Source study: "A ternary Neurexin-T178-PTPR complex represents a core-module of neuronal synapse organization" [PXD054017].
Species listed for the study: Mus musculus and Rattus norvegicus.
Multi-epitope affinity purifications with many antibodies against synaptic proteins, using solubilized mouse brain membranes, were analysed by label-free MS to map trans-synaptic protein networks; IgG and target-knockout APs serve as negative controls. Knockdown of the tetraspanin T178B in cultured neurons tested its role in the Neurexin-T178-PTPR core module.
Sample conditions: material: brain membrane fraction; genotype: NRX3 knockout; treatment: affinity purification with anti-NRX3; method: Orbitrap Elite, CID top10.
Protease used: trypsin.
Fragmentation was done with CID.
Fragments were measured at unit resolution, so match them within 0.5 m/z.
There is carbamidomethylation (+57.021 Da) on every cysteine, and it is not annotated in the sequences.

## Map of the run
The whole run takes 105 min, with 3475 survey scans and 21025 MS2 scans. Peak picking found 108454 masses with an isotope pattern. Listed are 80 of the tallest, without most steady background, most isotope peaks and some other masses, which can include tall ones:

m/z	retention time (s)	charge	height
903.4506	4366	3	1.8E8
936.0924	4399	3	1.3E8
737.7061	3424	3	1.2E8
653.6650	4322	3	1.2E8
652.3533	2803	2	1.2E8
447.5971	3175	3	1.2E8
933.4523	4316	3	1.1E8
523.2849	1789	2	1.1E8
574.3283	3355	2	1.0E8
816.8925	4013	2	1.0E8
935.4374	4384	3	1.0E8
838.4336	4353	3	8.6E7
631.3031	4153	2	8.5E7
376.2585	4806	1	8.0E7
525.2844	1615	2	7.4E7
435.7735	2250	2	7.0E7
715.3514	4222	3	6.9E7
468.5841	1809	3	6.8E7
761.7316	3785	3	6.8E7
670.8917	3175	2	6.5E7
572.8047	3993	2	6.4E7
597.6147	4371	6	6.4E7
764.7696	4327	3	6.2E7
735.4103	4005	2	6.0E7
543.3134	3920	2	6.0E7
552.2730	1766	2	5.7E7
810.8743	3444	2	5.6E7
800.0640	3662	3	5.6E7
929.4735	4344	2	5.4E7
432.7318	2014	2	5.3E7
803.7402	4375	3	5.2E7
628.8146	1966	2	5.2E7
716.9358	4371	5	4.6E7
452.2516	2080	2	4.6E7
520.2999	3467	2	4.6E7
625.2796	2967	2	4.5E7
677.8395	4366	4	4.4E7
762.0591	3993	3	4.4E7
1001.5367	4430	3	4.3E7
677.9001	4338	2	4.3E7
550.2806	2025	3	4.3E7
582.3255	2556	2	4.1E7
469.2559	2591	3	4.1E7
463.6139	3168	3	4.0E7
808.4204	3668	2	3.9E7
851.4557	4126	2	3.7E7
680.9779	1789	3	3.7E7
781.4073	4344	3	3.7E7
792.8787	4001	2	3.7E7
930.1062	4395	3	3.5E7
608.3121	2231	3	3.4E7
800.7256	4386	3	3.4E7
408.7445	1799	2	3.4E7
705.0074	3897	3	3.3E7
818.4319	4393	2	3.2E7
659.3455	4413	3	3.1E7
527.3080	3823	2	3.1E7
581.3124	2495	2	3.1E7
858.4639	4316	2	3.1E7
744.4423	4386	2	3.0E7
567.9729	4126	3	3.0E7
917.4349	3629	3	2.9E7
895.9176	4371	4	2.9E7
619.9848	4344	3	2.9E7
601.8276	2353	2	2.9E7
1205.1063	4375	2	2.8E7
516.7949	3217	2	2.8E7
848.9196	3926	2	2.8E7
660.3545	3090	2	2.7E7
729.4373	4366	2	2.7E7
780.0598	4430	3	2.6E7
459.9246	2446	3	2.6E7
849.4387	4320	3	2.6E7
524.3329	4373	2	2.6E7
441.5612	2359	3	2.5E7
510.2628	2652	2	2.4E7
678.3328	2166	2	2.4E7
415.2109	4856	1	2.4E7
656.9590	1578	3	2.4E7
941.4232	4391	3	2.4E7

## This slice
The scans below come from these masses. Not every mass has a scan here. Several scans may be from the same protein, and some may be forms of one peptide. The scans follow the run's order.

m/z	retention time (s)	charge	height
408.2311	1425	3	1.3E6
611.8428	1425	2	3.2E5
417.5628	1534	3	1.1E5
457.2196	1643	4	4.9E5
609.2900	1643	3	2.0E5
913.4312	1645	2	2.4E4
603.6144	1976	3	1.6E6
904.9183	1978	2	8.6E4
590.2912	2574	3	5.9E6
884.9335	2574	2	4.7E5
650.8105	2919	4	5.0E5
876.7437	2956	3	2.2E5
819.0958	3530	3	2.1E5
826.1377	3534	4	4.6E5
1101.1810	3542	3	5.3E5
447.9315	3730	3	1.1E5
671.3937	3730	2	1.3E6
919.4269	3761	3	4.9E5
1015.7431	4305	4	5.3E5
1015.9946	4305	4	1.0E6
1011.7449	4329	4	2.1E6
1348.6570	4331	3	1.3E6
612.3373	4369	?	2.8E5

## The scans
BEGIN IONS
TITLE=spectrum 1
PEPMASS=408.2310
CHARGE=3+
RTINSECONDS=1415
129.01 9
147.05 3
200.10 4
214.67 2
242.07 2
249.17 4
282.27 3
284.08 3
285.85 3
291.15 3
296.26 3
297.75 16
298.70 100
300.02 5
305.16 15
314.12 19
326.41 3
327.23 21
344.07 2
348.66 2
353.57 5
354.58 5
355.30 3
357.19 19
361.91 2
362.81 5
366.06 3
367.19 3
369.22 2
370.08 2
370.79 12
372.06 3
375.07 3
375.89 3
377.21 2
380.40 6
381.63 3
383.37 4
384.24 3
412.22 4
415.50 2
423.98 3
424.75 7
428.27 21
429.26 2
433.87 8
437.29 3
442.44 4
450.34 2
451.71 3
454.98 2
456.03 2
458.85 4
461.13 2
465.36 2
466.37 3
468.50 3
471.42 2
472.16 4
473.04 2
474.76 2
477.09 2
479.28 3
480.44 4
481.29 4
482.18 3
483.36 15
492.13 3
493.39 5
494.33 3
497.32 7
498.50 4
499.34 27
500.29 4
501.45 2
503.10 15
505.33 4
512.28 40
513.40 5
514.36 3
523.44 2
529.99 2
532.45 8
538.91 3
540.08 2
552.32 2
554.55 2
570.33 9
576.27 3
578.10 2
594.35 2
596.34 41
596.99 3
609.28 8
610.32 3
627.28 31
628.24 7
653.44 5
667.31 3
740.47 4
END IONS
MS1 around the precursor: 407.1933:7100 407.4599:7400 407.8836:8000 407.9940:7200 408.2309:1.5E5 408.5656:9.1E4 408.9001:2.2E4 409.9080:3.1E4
Identified fragments:
298.70: y6++
596.34: y6
512.28: y11++
627.28: b7
499.34: y5
327.23: y7++
428.27: y4
357.19: y3
314.12: b7++
305.16: b7-H2O++
483.36: b5
370.79: y8++
570.33: b6
129.01: b3++ or y1-H2O
628.24: b7 iso1
653.44: y7
200.10: b2
500.29: y5 iso1
740.47: y8
147.05: y1
429.26: y4 iso1
Peptide call: AKGPESGPAAPLK (confidence 0.99)
Source protein: SH3 and multiple ankyrin repeat domains protein 2 (Shank2, Q80Z38, Mus musculus)

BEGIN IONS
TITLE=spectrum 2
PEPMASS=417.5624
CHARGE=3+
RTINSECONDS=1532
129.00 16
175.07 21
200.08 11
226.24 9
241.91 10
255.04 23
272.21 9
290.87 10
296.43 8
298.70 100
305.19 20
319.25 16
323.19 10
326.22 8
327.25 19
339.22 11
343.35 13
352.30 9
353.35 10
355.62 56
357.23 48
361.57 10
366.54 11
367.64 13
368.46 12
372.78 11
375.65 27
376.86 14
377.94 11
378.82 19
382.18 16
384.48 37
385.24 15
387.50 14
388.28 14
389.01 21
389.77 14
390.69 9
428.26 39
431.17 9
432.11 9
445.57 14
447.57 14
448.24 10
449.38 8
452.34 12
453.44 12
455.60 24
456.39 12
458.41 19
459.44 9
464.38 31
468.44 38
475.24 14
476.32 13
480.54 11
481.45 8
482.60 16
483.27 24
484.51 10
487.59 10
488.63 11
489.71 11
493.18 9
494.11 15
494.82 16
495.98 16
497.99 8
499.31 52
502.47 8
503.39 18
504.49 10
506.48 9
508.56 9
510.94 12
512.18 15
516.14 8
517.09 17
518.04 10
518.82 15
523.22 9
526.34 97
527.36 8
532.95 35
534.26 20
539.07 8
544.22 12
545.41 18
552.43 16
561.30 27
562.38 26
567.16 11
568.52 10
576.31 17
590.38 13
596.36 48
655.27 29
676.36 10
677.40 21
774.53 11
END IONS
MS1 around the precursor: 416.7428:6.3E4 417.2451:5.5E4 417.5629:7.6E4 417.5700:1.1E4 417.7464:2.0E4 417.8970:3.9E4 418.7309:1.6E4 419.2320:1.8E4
Compared with scan 1, this peptide measures about 27.99 Da heavier. Shared peaks include scan 1's b2, b5, y3, y4, y5, y6, y6++ and y7++. Shifted by that mass, divided by the ion's charge: scan 1's b7 to 655.27, y8++ to 384.48, y11++ to 526.34.
Identified fragments:
298.70: y6++
526.34: y11++
499.31: y5
596.36: y6
357.23: y3
428.26: y4
384.48: y8++
655.27: b7
483.27: b5
327.25: y7++
590.38: y12++
339.22: y3-H2O
200.08: b2
497.99: y10++
Peptide call: AKGPES(fo)GPAAPLK (confidence 0.75); (fo)-AKGPESGPAAPLK (confidence 0.10)
Source protein: SH3 and multiple ankyrin repeat domains protein 2 (Shank2, Q80Z38, Mus musculus)

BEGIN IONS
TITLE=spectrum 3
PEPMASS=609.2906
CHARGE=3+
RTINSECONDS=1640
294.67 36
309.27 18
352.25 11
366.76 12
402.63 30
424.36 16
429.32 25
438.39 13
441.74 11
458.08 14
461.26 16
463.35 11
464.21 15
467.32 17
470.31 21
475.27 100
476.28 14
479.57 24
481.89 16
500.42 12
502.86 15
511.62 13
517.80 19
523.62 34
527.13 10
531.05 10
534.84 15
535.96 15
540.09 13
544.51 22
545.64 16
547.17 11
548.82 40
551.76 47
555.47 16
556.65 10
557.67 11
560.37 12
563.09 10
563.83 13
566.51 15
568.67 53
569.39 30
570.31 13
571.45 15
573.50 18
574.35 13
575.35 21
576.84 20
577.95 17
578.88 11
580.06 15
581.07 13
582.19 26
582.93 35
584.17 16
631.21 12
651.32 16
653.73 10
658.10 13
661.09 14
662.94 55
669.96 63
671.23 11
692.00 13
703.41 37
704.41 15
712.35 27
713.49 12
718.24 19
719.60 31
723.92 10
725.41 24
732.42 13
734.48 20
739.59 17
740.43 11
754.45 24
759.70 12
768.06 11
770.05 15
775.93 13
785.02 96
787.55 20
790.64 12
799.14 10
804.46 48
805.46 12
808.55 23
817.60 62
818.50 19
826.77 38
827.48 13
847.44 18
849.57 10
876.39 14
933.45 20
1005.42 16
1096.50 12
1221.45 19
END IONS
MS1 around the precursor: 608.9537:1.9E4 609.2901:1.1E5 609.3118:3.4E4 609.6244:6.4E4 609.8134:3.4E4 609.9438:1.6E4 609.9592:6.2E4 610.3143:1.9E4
Identified fragments:
475.27: y4
785.02: y13++
669.96: y11++
817.60: b14-H2O++
804.46: y7
548.82: y9++
826.77: b14++
703.41: y6
294.67: y5++
523.62: y13+++
402.63: y7++
712.35: b6-H2O
734.48: y12++
933.45: y8
467.32: y8++
704.41: y6 iso1
476.28: y4 iso1
1096.50: y9
805.46: y7 iso1
713.49: b6-H2O iso1
849.57: y14++
Peptide call: QETENKYETDLGKDR (confidence 0.99)
Source protein: SH3 and multiple ankyrin repeat domains protein 2 (Shank2, Q80Z38, Mus musculus)

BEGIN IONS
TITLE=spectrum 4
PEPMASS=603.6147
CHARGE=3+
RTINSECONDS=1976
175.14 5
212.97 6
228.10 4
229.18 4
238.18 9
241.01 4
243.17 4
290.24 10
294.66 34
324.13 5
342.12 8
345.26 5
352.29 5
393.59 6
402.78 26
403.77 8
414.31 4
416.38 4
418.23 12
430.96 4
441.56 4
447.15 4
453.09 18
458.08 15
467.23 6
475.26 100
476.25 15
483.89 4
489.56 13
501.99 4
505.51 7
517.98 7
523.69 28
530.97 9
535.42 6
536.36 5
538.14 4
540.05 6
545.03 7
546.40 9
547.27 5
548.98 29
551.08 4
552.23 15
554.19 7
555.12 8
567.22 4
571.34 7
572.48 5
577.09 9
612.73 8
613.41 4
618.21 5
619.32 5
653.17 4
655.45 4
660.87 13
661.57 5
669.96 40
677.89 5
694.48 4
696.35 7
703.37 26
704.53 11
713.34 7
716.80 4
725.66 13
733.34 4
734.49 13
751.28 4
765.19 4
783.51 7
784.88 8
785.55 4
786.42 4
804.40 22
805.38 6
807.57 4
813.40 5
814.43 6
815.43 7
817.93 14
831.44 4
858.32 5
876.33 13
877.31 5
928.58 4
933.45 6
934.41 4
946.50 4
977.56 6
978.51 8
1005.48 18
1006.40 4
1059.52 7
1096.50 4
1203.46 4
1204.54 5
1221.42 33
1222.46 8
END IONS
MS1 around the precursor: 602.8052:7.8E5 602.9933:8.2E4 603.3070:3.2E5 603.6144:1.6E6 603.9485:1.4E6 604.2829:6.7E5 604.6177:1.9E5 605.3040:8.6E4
Against scan 3, this peptide measures about 17.03 Da lighter. Shared peaks include that scan's y8, y8++, y9, y9++, y11++, y12++, y13++ and y13+++. Moved by the same mass, divided by the ion's charge: scan 3's b14++ to 817.93.
Identified fragments:
475.26: y4
669.96: y11++
294.66: y5++
1221.42: b10
548.98: y9++
523.69: y13+++
402.78: y7++
703.37: y6
804.40: y7
453.09: b4-H2O
1005.48: b8
476.25: y4 iso1
817.93: b14++
734.49: y12++
876.33: b7
660.87: y11-H2O++
418.23: y3
704.53: y6 iso1
290.24: y2
238.18: y4++
612.73: y10++
342.12: b3
784.88: y13++
1222.46: b10 iso1
571.34: y5-NH3
713.34: b6
933.45: y8
805.38: y7 iso1
467.23: y8++
858.32: b7-H2O
175.14: y1
324.13: b3-H2O
877.31: b7 iso1
1006.40: b8 iso1
1096.50: y9
1203.46: b10-H2O
241.01: b2
934.41: y8 iso1
567.22: b5-H2O
Peptide call: (pyro)-QETENKYETDLGKDR (confidence 0.99)
Source protein: SH3 and multiple ankyrin repeat domains protein 2 (Shank2, Q80Z38, Mus musculus)

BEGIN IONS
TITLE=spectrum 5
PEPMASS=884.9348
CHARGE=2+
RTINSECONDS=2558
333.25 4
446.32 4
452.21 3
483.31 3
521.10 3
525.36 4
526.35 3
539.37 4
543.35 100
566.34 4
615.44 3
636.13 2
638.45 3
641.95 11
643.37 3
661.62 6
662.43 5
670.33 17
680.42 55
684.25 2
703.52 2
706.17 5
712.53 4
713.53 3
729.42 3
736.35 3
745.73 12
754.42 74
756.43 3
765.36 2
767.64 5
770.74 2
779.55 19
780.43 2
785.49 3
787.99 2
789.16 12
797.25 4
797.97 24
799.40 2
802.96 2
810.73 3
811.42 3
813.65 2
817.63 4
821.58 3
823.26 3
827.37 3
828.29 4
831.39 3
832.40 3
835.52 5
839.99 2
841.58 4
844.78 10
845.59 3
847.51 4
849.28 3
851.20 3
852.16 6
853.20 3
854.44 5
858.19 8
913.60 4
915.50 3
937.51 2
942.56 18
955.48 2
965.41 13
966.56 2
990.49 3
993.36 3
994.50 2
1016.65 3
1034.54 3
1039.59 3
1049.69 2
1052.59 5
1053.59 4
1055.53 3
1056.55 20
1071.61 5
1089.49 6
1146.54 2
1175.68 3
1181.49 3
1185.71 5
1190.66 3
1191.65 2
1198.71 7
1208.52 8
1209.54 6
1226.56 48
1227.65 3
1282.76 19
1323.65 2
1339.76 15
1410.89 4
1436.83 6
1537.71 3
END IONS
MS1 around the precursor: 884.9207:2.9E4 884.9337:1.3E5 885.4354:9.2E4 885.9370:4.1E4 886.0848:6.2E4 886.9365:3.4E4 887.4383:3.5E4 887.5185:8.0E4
Identified fragments:
543.35: y5
754.42: y14++
680.42: y6
1226.56: b12
797.97: y15++ or b16++
1056.55: y9
779.55: y7
1282.76: y11
942.56: y8
670.33: y12++
1339.76: y12
789.16: y15-H2O++ or b16-H2O++
641.95: y11++
1208.52: b12-H2O
1436.83: b14
1089.49: b11
1071.61: b11-H2O
1185.71: y10
333.25: y3
566.34: b7-H2O
525.36: y5-H2O
446.32: y4
1537.71: b15
990.49: b10
1039.59: y9-NH3
827.37: b9
1227.65: b12 iso1
799.40: a9
1323.65: b13
780.43: y7 iso1
Peptide call: SSSPAGPENYVHPLTGR (confidence 0.99)
Source protein: SH3 and multiple ankyrin repeat domains protein 2 (Shank2, Q80Z38, Mus musculus)

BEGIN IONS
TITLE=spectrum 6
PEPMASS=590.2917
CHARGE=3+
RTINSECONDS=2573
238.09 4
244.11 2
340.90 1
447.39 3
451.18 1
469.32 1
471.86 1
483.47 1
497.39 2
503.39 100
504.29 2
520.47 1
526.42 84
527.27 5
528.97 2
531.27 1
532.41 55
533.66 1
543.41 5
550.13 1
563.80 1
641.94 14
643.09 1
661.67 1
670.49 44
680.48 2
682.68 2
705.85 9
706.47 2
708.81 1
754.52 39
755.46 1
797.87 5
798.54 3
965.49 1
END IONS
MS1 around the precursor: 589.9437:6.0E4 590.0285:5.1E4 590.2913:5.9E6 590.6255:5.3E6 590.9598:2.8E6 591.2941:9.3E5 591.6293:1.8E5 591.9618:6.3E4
Same neutral mass as scan 5, at another charge and at about the same time. Shared peaks include that scan's y5, y11++, y12++ and y14++.
Identified fragments:
503.39: y14+++
526.42: y15-H2O+++ or y5-NH3
532.41: y15+++
670.49: y12++
754.52: y14++
641.94: y11++
705.85: y13++
543.41: y5
447.39: y12+++
497.39: y14-H2O+++
Peptide call: SSSPAGPENYVHPLTGR (confidence 0.99)
Source protein: SH3 and multiple ankyrin repeat domains protein 2 (Shank2, Q80Z38, Mus musculus)

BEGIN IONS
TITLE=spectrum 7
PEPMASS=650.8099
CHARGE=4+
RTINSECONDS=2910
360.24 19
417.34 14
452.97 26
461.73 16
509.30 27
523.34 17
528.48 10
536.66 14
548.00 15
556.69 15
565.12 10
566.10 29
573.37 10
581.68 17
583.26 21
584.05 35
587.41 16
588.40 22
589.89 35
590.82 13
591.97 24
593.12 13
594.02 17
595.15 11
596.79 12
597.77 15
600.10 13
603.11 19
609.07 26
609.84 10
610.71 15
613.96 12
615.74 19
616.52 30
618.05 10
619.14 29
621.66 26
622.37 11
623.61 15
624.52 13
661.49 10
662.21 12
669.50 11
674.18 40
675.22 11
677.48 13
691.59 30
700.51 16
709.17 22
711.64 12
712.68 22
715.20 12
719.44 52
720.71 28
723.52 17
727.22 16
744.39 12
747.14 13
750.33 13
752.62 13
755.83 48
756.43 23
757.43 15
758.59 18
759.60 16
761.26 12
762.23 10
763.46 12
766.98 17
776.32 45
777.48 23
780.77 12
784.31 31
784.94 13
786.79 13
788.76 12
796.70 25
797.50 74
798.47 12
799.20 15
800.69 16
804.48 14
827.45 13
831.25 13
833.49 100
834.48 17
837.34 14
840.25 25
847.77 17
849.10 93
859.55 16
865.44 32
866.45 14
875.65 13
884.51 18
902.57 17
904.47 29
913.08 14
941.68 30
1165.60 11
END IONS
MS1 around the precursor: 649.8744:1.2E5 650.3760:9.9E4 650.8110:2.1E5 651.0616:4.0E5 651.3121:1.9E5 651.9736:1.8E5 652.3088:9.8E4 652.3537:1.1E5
Identified fragments:
833.49: y9
849.10: b17++
719.44: y7
755.83: b15++
776.32: y8
674.18: y15++
865.44: b7-H2O
784.31: b16++
691.59: b14++
941.68: b20++
904.47: y10
509.30: y5
777.48: y8 iso1
884.51: b18++
834.48: y9 iso1
859.55: y20++
913.08: b19++
1165.60: b11-H2O
622.37: y6
Peptide call: ELENHFLGGGEAGAQGEAGGPLSSTSK (confidence 0.99)
Source protein: SH3 and multiple ankyrin repeat domains protein 2 (Shank2, Q80Z38, Mus musculus)

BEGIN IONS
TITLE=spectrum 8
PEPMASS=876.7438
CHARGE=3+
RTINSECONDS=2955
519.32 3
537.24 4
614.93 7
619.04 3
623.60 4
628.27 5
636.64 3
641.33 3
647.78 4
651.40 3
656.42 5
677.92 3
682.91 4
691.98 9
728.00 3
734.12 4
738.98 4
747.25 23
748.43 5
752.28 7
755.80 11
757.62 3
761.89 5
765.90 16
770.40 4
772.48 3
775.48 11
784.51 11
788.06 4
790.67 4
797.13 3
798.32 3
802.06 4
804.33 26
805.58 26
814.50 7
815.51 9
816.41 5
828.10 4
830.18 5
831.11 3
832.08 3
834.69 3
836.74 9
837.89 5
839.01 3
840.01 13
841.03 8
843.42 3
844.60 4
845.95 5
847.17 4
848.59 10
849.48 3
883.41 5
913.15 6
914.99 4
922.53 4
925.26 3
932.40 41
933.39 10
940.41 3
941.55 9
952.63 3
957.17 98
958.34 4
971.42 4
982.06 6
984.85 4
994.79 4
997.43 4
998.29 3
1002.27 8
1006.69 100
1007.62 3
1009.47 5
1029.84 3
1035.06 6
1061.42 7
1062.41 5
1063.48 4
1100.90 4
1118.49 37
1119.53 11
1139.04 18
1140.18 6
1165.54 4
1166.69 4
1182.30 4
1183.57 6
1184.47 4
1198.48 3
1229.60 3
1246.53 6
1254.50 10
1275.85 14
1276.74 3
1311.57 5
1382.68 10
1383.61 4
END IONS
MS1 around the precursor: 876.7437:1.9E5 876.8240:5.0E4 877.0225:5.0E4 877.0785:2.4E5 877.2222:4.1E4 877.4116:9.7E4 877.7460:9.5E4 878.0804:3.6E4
Identified fragments:
932.40: y10
1118.49: y12
804.33: y8
840.01: b17-H2O++
1119.53: y12 iso1
775.48: b16-H2O++
755.80: b15++
784.51: b16++
1254.50: b12
848.59: b17++
933.39: y10 iso1
1382.68: b14
941.55: b20++
691.98: b14++
1061.42: y11
752.28: b6-H2O
1246.53: y13
1311.57: b13
883.41: b7
1062.41: y11 iso1
537.24: y5
997.43: b9
1383.61: b14 iso1
998.29: b9 iso1
940.41: b8
Peptide call: ELENHFLGGGEAGAQGEAGGPLSSTS(fo)K (confidence 0.25); ELENHFLGGGEAGAQGEAGGPLS(fo)STSK (confidence 0.25); ELENHFLGGGEAGAQGEAGGPLSS(fo)TSK (confidence 0.25); ELENHFLGGGEAGAQGEAGGPLSST(fo)SK (confidence 0.15)
Source protein: SH3 and multiple ankyrin repeat domains protein 2 (Shank2, Q80Z38, Mus musculus)

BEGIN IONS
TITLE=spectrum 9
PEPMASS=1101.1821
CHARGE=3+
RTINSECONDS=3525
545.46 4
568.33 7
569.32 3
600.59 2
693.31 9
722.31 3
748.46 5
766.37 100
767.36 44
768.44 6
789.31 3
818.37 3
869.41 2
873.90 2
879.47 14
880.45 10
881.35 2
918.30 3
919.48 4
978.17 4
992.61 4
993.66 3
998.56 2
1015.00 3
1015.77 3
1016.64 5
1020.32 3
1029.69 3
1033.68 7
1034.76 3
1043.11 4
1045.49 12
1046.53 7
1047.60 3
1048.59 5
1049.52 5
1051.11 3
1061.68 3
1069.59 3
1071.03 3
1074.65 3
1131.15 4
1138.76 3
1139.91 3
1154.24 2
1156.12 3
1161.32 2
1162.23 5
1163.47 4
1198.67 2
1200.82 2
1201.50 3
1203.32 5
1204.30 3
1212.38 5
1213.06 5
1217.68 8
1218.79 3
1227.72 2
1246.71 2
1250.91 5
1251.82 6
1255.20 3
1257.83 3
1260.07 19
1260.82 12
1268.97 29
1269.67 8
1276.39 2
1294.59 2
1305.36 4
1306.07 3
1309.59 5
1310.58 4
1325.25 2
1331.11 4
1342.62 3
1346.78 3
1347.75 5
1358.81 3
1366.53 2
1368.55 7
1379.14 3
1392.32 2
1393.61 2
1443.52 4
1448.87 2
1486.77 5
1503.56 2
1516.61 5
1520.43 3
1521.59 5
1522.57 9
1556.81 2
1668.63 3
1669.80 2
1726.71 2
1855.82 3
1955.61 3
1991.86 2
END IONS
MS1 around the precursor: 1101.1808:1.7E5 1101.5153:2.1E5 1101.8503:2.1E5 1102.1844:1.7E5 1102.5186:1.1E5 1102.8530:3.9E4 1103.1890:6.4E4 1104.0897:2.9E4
Identified fragments:
766.37: y8
767.36: y8 iso1
1268.97: b23++
879.47: y9
880.45: y9 iso1
693.31: b6
1217.68: y12
568.33: y6
1048.59: b9
1309.59: b12
1049.52: b9 iso1
1310.58: b12 iso1
919.48: b8
992.61: y10
993.66: y10 iso1
1346.78: y13
569.32: y6 iso1
1218.79: y12 iso1
1366.53: b13
Peptide call: MQASKFPEEGGFGDEDETEQPLLPTPGAAPR (confidence 0.99)
Source protein: SH3 and multiple ankyrin repeat domains protein 2 (Shank2, Q80Z38, Mus musculus)

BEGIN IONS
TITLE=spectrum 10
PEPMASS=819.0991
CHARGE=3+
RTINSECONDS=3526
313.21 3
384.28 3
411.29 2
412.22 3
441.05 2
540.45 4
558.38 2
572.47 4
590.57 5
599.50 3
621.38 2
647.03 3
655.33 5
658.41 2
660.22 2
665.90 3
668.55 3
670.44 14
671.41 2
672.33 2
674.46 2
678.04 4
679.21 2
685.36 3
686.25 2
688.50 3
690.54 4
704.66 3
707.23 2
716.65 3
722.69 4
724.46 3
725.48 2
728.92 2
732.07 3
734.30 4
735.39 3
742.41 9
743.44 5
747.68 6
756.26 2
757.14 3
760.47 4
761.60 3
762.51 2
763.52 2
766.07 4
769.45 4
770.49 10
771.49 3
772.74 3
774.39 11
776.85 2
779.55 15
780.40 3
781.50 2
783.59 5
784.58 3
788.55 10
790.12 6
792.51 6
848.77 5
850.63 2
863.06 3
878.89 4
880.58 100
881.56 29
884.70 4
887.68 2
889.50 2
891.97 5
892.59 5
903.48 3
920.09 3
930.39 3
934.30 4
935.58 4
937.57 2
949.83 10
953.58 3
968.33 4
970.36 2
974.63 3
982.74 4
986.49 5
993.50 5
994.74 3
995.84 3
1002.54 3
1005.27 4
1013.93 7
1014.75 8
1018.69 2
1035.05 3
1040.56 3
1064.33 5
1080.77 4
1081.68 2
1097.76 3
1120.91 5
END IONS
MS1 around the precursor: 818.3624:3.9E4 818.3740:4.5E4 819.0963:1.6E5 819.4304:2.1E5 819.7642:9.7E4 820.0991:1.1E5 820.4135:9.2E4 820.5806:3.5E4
Identified fragments:
880.58: y8
881.56: y8 iso1
779.55: b14-H2O++
670.44: y6
788.55: b14++
949.83: y17++
742.41: b7-H2O
986.49: b9
743.44: b7-H2O iso1
783.59: y7
1080.77: y10
784.58: y7 iso1
1081.68: y10 iso1
Peptide call: QSNVEDSPEKTCSIPIPTIIVK (confidence 0.99)
Source protein: SH3 and multiple ankyrin repeat domains protein 2 (Shank2, Q80Z38, Mus musculus)

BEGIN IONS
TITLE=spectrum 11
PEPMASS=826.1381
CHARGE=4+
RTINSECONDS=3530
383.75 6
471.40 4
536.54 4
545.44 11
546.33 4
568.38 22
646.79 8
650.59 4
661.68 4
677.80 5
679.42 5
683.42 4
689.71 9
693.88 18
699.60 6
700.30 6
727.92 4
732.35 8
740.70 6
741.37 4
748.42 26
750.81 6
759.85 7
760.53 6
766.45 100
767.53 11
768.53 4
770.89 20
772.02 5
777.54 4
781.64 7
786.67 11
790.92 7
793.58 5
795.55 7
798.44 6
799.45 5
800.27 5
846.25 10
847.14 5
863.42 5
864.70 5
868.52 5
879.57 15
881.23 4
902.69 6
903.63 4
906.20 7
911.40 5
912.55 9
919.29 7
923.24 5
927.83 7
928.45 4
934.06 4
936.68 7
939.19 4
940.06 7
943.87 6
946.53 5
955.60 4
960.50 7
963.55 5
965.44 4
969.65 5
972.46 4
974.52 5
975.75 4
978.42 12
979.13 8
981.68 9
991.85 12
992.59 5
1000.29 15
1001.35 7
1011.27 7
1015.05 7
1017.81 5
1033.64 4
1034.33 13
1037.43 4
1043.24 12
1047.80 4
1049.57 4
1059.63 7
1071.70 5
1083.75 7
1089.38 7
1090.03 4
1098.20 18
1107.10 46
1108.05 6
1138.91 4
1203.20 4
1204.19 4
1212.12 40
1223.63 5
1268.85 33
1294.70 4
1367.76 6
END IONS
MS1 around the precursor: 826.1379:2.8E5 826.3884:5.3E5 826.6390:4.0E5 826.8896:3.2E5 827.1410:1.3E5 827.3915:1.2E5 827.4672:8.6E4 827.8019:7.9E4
The same neutral mass as scan 9, at another charge and at about the same time. Recurring here: scan 9's b23++, y6, y8, y9 and y10.
Identified fragments:
766.45: y8
1107.10: b20++
1212.12: b22++
1268.85: b23++
748.42: y8-H2O
568.38: y6
1098.20: b20-H2O++
879.57: y9
1034.33: b19-H2O++ or b19-NH3++
1043.24: b19++
978.42: b18++
767.53: y8 iso1
545.44: y11++
992.59: y10
471.40: y5
Peptide call: MQASKFPEEGGFGDEDETEQPLLPTPGAAPR (confidence 0.99)
Source protein: SH3 and multiple ankyrin repeat domains protein 2 (Shank2, Q80Z38, Mus musculus)

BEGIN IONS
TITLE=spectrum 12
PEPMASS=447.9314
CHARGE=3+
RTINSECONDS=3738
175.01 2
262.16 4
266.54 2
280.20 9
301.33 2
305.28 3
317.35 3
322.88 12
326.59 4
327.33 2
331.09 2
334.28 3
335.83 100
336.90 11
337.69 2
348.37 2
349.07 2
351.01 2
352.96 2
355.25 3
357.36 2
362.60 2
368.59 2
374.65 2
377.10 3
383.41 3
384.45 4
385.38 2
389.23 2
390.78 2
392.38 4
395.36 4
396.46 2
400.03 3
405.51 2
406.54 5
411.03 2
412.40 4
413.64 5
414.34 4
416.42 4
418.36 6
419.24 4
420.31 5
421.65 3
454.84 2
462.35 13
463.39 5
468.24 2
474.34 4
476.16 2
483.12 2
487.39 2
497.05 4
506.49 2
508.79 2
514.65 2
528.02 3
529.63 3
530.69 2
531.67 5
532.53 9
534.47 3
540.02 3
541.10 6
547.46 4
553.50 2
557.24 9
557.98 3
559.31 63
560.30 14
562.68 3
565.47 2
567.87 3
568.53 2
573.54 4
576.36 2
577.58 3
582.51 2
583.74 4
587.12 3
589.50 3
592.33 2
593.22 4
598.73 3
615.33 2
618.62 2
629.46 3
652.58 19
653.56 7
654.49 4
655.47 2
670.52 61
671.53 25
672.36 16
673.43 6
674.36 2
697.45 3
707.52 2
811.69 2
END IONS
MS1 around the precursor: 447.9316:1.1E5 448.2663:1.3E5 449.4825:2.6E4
Identified fragments:
335.83: y6++
559.31: b5
670.52: y6
671.53: y6 iso1
652.58: y6-H2O
560.30: b5 iso1
462.35: b4
280.20: b5++
653.56: y6-H2O iso1
463.39: b4 iso1
573.54: y5
262.16: b2
Peptide call: TCSIPIPTIIVK (confidence 0.95)
Source protein: SH3 and multiple ankyrin repeat domains protein 2 (Shank2, Q80Z38, Mus musculus)

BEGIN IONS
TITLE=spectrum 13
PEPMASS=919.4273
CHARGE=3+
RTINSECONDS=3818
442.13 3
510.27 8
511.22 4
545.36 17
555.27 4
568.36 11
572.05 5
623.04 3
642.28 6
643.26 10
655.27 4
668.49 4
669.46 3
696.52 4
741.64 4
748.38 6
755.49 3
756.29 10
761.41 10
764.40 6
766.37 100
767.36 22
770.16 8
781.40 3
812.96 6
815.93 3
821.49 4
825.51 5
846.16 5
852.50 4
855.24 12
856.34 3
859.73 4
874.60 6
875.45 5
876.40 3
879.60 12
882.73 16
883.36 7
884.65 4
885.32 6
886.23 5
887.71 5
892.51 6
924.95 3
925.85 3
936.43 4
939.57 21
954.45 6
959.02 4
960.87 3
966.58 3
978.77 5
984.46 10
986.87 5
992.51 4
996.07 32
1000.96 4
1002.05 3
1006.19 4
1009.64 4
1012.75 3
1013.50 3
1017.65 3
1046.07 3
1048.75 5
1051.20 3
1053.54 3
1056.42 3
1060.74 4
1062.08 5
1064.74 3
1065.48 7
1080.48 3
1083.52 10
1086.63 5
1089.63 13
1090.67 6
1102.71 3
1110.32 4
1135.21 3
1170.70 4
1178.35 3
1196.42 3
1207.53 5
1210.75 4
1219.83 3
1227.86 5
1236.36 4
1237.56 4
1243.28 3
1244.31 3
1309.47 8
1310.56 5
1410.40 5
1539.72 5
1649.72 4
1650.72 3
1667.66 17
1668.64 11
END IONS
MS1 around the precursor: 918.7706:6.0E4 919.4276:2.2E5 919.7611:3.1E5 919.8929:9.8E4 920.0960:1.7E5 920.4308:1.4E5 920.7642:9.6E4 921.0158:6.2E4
Against scan 11, the neutral mass is about 545.26 Da lighter. Shared peaks include that scan's y6, y8, y9 and y11++. Shifted by that mass, divided by the ion's charge: that scan's b22++ to 939.57 (b17++ here), b23++ to 996.07 (b18++ here).
Identified fragments:
766.37: y8
996.07: b18++
767.36: y8 iso1
939.57: b17++
1667.66: b15
545.36: y11++
882.73: b16++
1089.63: y11
879.60: y9
568.36: y6
1668.64: b15 iso1
761.41: b14-H2O++
1309.47: b12
1065.48: b10
764.40: b7
1090.67: y11 iso1
1310.56: b12 iso1
1539.72: b14
1207.53: b23++
936.43: b9
821.49: b8
Peptide call: FPEEGGFGDEDETEQPLLPTPGAAPR (confidence 0.99)
Source protein: SH3 and multiple ankyrin repeat domains protein 2 (Shank2, Q80Z38, Mus musculus)

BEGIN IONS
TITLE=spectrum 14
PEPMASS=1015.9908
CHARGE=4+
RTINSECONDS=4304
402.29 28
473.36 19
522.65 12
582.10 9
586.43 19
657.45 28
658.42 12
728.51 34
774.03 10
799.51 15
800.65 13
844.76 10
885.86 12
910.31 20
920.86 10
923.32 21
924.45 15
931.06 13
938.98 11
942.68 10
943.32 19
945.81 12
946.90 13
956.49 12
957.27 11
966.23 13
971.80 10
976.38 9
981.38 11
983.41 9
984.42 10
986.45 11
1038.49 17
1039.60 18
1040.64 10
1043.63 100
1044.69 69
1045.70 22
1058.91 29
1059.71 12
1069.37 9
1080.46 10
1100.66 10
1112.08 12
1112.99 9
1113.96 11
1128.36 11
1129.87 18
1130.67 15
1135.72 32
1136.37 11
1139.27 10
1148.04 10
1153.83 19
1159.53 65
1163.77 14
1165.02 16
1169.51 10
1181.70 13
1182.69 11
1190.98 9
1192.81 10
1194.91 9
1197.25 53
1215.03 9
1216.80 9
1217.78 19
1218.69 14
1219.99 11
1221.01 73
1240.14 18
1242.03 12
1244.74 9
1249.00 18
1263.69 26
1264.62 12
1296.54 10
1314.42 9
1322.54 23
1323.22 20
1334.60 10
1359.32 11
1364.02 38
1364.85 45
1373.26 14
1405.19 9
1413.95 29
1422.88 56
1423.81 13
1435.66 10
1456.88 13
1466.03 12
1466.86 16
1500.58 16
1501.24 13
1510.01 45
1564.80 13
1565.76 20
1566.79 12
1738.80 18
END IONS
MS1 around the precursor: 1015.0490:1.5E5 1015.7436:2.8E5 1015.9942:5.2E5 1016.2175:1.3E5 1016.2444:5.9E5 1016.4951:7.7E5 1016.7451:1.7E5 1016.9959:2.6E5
Identified fragments:
1043.63: y11
1044.69: y11 iso1
1422.88: b27++
1510.01: b29++
1364.02: y27++ or b26-H2O++
728.51: y8
657.45: y7
402.29: y4
1322.54: b25++
586.43: y6
473.36: y5
1217.78: y13
1038.49: b10
1165.02: b22++
799.51: y9
1130.67: y12
1218.69: y13 iso1
1373.26: b26++
658.42: y7 iso1
1435.66: b14
1334.60: b13
Peptide call: SSQGSSM(ox)EIDPQATEPGQLR(cit)PDDSLTVSSPFAAAIAGAVR (confidence 0.75); SSQGSSM(ox)EIDPQATEPGQ(deam)LRPDDSLTVSSPFAAAIAGAVR (confidence 0.15)
Source protein: SH3 and multiple ankyrin repeat domains protein 2 (Shank2, Q80Z38, Mus musculus)

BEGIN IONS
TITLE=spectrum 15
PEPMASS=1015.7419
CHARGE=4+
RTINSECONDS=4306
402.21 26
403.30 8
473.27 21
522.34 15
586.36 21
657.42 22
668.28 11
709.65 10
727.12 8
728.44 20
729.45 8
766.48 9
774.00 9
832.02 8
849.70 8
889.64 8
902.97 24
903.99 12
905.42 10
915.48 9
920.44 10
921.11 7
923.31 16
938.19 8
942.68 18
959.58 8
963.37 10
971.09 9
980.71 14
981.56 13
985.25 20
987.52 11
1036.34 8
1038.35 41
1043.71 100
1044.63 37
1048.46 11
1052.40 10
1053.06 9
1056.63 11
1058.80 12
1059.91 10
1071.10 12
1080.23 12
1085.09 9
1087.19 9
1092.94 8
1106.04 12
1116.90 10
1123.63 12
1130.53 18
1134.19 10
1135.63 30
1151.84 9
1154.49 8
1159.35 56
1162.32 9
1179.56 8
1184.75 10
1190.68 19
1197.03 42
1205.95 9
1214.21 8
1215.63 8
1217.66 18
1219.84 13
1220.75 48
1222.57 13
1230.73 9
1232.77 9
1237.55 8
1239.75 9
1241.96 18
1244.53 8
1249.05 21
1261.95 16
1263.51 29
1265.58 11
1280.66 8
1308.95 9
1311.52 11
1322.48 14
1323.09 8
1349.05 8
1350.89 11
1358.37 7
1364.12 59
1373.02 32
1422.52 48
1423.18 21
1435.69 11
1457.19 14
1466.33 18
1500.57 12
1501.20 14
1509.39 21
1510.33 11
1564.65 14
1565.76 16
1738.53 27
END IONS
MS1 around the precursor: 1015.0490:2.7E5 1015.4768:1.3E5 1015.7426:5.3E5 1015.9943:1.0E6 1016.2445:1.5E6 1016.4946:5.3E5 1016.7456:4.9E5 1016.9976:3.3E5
Identified fragments:
1043.71: y11
1422.52: b27++
1038.35: b10
1044.63: y11 iso1
1373.02: b26++
1263.51: b12
402.21: y4
657.42: y7
586.36: y6
473.27: y5
1509.39: b29++
728.44: y8
1217.66: y13
1130.53: y12
1565.76: b15 iso1
923.31: b9
522.34: y11++
1564.65: b15
1058.80: b20++
1435.69: b14
1265.58: b24++
729.45: y8 iso1
403.30: y4 iso1
Peptide call: SSQGSSM(ox)EIDPQATEPGQLRPDDSLTVSSPFAAAIAGAVR (confidence 0.90)
Source protein: SH3 and multiple ankyrin repeat domains protein 2 (Shank2, Q80Z38, Mus musculus)

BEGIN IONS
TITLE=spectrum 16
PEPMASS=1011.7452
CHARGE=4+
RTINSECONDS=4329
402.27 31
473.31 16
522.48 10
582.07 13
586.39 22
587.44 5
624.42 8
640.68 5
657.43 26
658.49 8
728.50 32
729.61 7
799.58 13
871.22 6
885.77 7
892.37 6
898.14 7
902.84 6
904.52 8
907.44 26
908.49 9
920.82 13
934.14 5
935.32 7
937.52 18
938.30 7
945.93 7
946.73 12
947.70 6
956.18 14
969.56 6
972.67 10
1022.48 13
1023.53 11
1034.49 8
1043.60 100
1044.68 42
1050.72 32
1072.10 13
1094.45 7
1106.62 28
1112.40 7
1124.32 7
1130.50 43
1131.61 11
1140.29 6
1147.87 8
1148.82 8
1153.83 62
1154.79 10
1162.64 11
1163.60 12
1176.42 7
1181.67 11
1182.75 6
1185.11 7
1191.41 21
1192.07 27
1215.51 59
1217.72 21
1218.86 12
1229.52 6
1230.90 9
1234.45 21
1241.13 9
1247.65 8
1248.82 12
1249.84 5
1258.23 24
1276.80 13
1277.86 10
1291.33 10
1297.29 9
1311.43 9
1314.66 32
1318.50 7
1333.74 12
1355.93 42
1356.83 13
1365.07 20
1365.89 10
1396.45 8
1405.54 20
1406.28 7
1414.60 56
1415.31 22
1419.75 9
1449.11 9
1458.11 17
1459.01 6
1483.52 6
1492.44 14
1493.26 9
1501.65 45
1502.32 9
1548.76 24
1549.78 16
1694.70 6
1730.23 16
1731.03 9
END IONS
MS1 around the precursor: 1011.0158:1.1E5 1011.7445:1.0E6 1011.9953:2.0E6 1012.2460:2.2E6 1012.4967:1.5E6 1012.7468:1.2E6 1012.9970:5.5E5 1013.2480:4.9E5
Compared with scan 15, the neutral mass is about 15.99 Da lighter. The peaks in common include that scan's y5, y6, y7, y8, y11, y11++, y12 and y13. Moved by the same mass: scan 15's b9 to 907.44, b10 to 1022.48, b12 to 1247.65, b14 to 1419.75, b15 to 1548.76.
Identified fragments:
1043.60: y11
1414.60: b27++
1501.65: b29++
1130.50: y12
1044.68: y11 iso1
728.50: y8
1050.72: b20++
402.27: y4
657.43: y7
907.44: b9
1548.76: b15
586.39: y6
1217.72: y13
1365.07: b26++
1458.11: b28++
473.31: y5
1730.23: b34++
1492.44: b29-H2O++
799.58: y9
1022.48: b10
1248.82: y25++ or b24-H2O++
1218.86: y13 iso1
1131.61: y12 iso1
1162.64: y23-H2O++
522.48: y11++
1419.75: b14
908.49: b9 iso1
658.49: y7 iso1
1247.65: b12
729.61: y8 iso1
1318.50: b13
1229.52: b12-H2O
587.44: y6 iso1
Peptide call: SSQGSSMEIDPQATEPGQLRPDDSLTVSSPFAAAIAGAVR (confidence 0.90)
Source protein: SH3 and multiple ankyrin repeat domains protein 2 (Shank2, Q80Z38, Mus musculus)

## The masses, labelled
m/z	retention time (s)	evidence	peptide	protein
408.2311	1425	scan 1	AKGPESGPAAPLK	Shank2
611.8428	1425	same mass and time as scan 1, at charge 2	AKGPESGPAAPLK	Shank2
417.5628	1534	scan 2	AKGPES(fo)GPAAPLK (site uncertain)	Shank2
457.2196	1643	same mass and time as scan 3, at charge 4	QETENKYETDLGKDR	Shank2
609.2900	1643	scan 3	QETENKYETDLGKDR	Shank2
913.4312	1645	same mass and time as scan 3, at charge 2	QETENKYETDLGKDR	Shank2
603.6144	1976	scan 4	(pyro)-QETENKYETDLGKDR	Shank2
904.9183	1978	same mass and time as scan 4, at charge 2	(pyro)-QETENKYETDLGKDR	Shank2
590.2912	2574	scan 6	SSSPAGPENYVHPLTGR	Shank2
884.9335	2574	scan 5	SSSPAGPENYVHPLTGR	Shank2
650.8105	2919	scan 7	ELENHFLGGGEAGAQGEAGGPLSSTSK	Shank2
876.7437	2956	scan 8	ELENHFLGGGEAGAQGEAGGPLSSTS(fo)K (site uncertain)	Shank2
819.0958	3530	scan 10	QSNVEDSPEKTCSIPIPTIIVK	Shank2
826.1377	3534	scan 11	MQASKFPEEGGFGDEDETEQPLLPTPGAAPR	Shank2
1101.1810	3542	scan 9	MQASKFPEEGGFGDEDETEQPLLPTPGAAPR	Shank2
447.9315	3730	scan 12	TCSIPIPTIIVK	Shank2
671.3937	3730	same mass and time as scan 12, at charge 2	TCSIPIPTIIVK	Shank2
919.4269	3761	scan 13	FPEEGGFGDEDETEQPLLPTPGAAPR	Shank2
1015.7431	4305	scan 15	SSQGSSM(ox)EIDPQATEPGQLRPDDSLTVSSPFAAAIAGAVR	Shank2
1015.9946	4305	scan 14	SSQGSSM(ox)EIDPQATEPGQLR(cit)PDDSLTVSSPFAAAIAGAVR (site uncertain)	Shank2
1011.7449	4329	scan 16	SSQGSSMEIDPQATEPGQLRPDDSLTVSSPFAAAIAGAVR	Shank2
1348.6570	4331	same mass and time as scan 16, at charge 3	SSQGSSMEIDPQATEPGQLRPDDSLTVSSPFAAAIAGAVR	Shank2
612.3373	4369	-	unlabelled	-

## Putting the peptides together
- Scans 1, 2, 3, 4, 5, 6, 7, 8, 9, 10, 11, 12, 13, 14, 15 and 16: 9 peptides of SH3 and multiple ankyrin repeat domains protein 2 (Shank2, Q80Z38, Mus musculus). These scans cover residues 642-663, 673-712, 746-833 and 901-915 of its 1476 residues.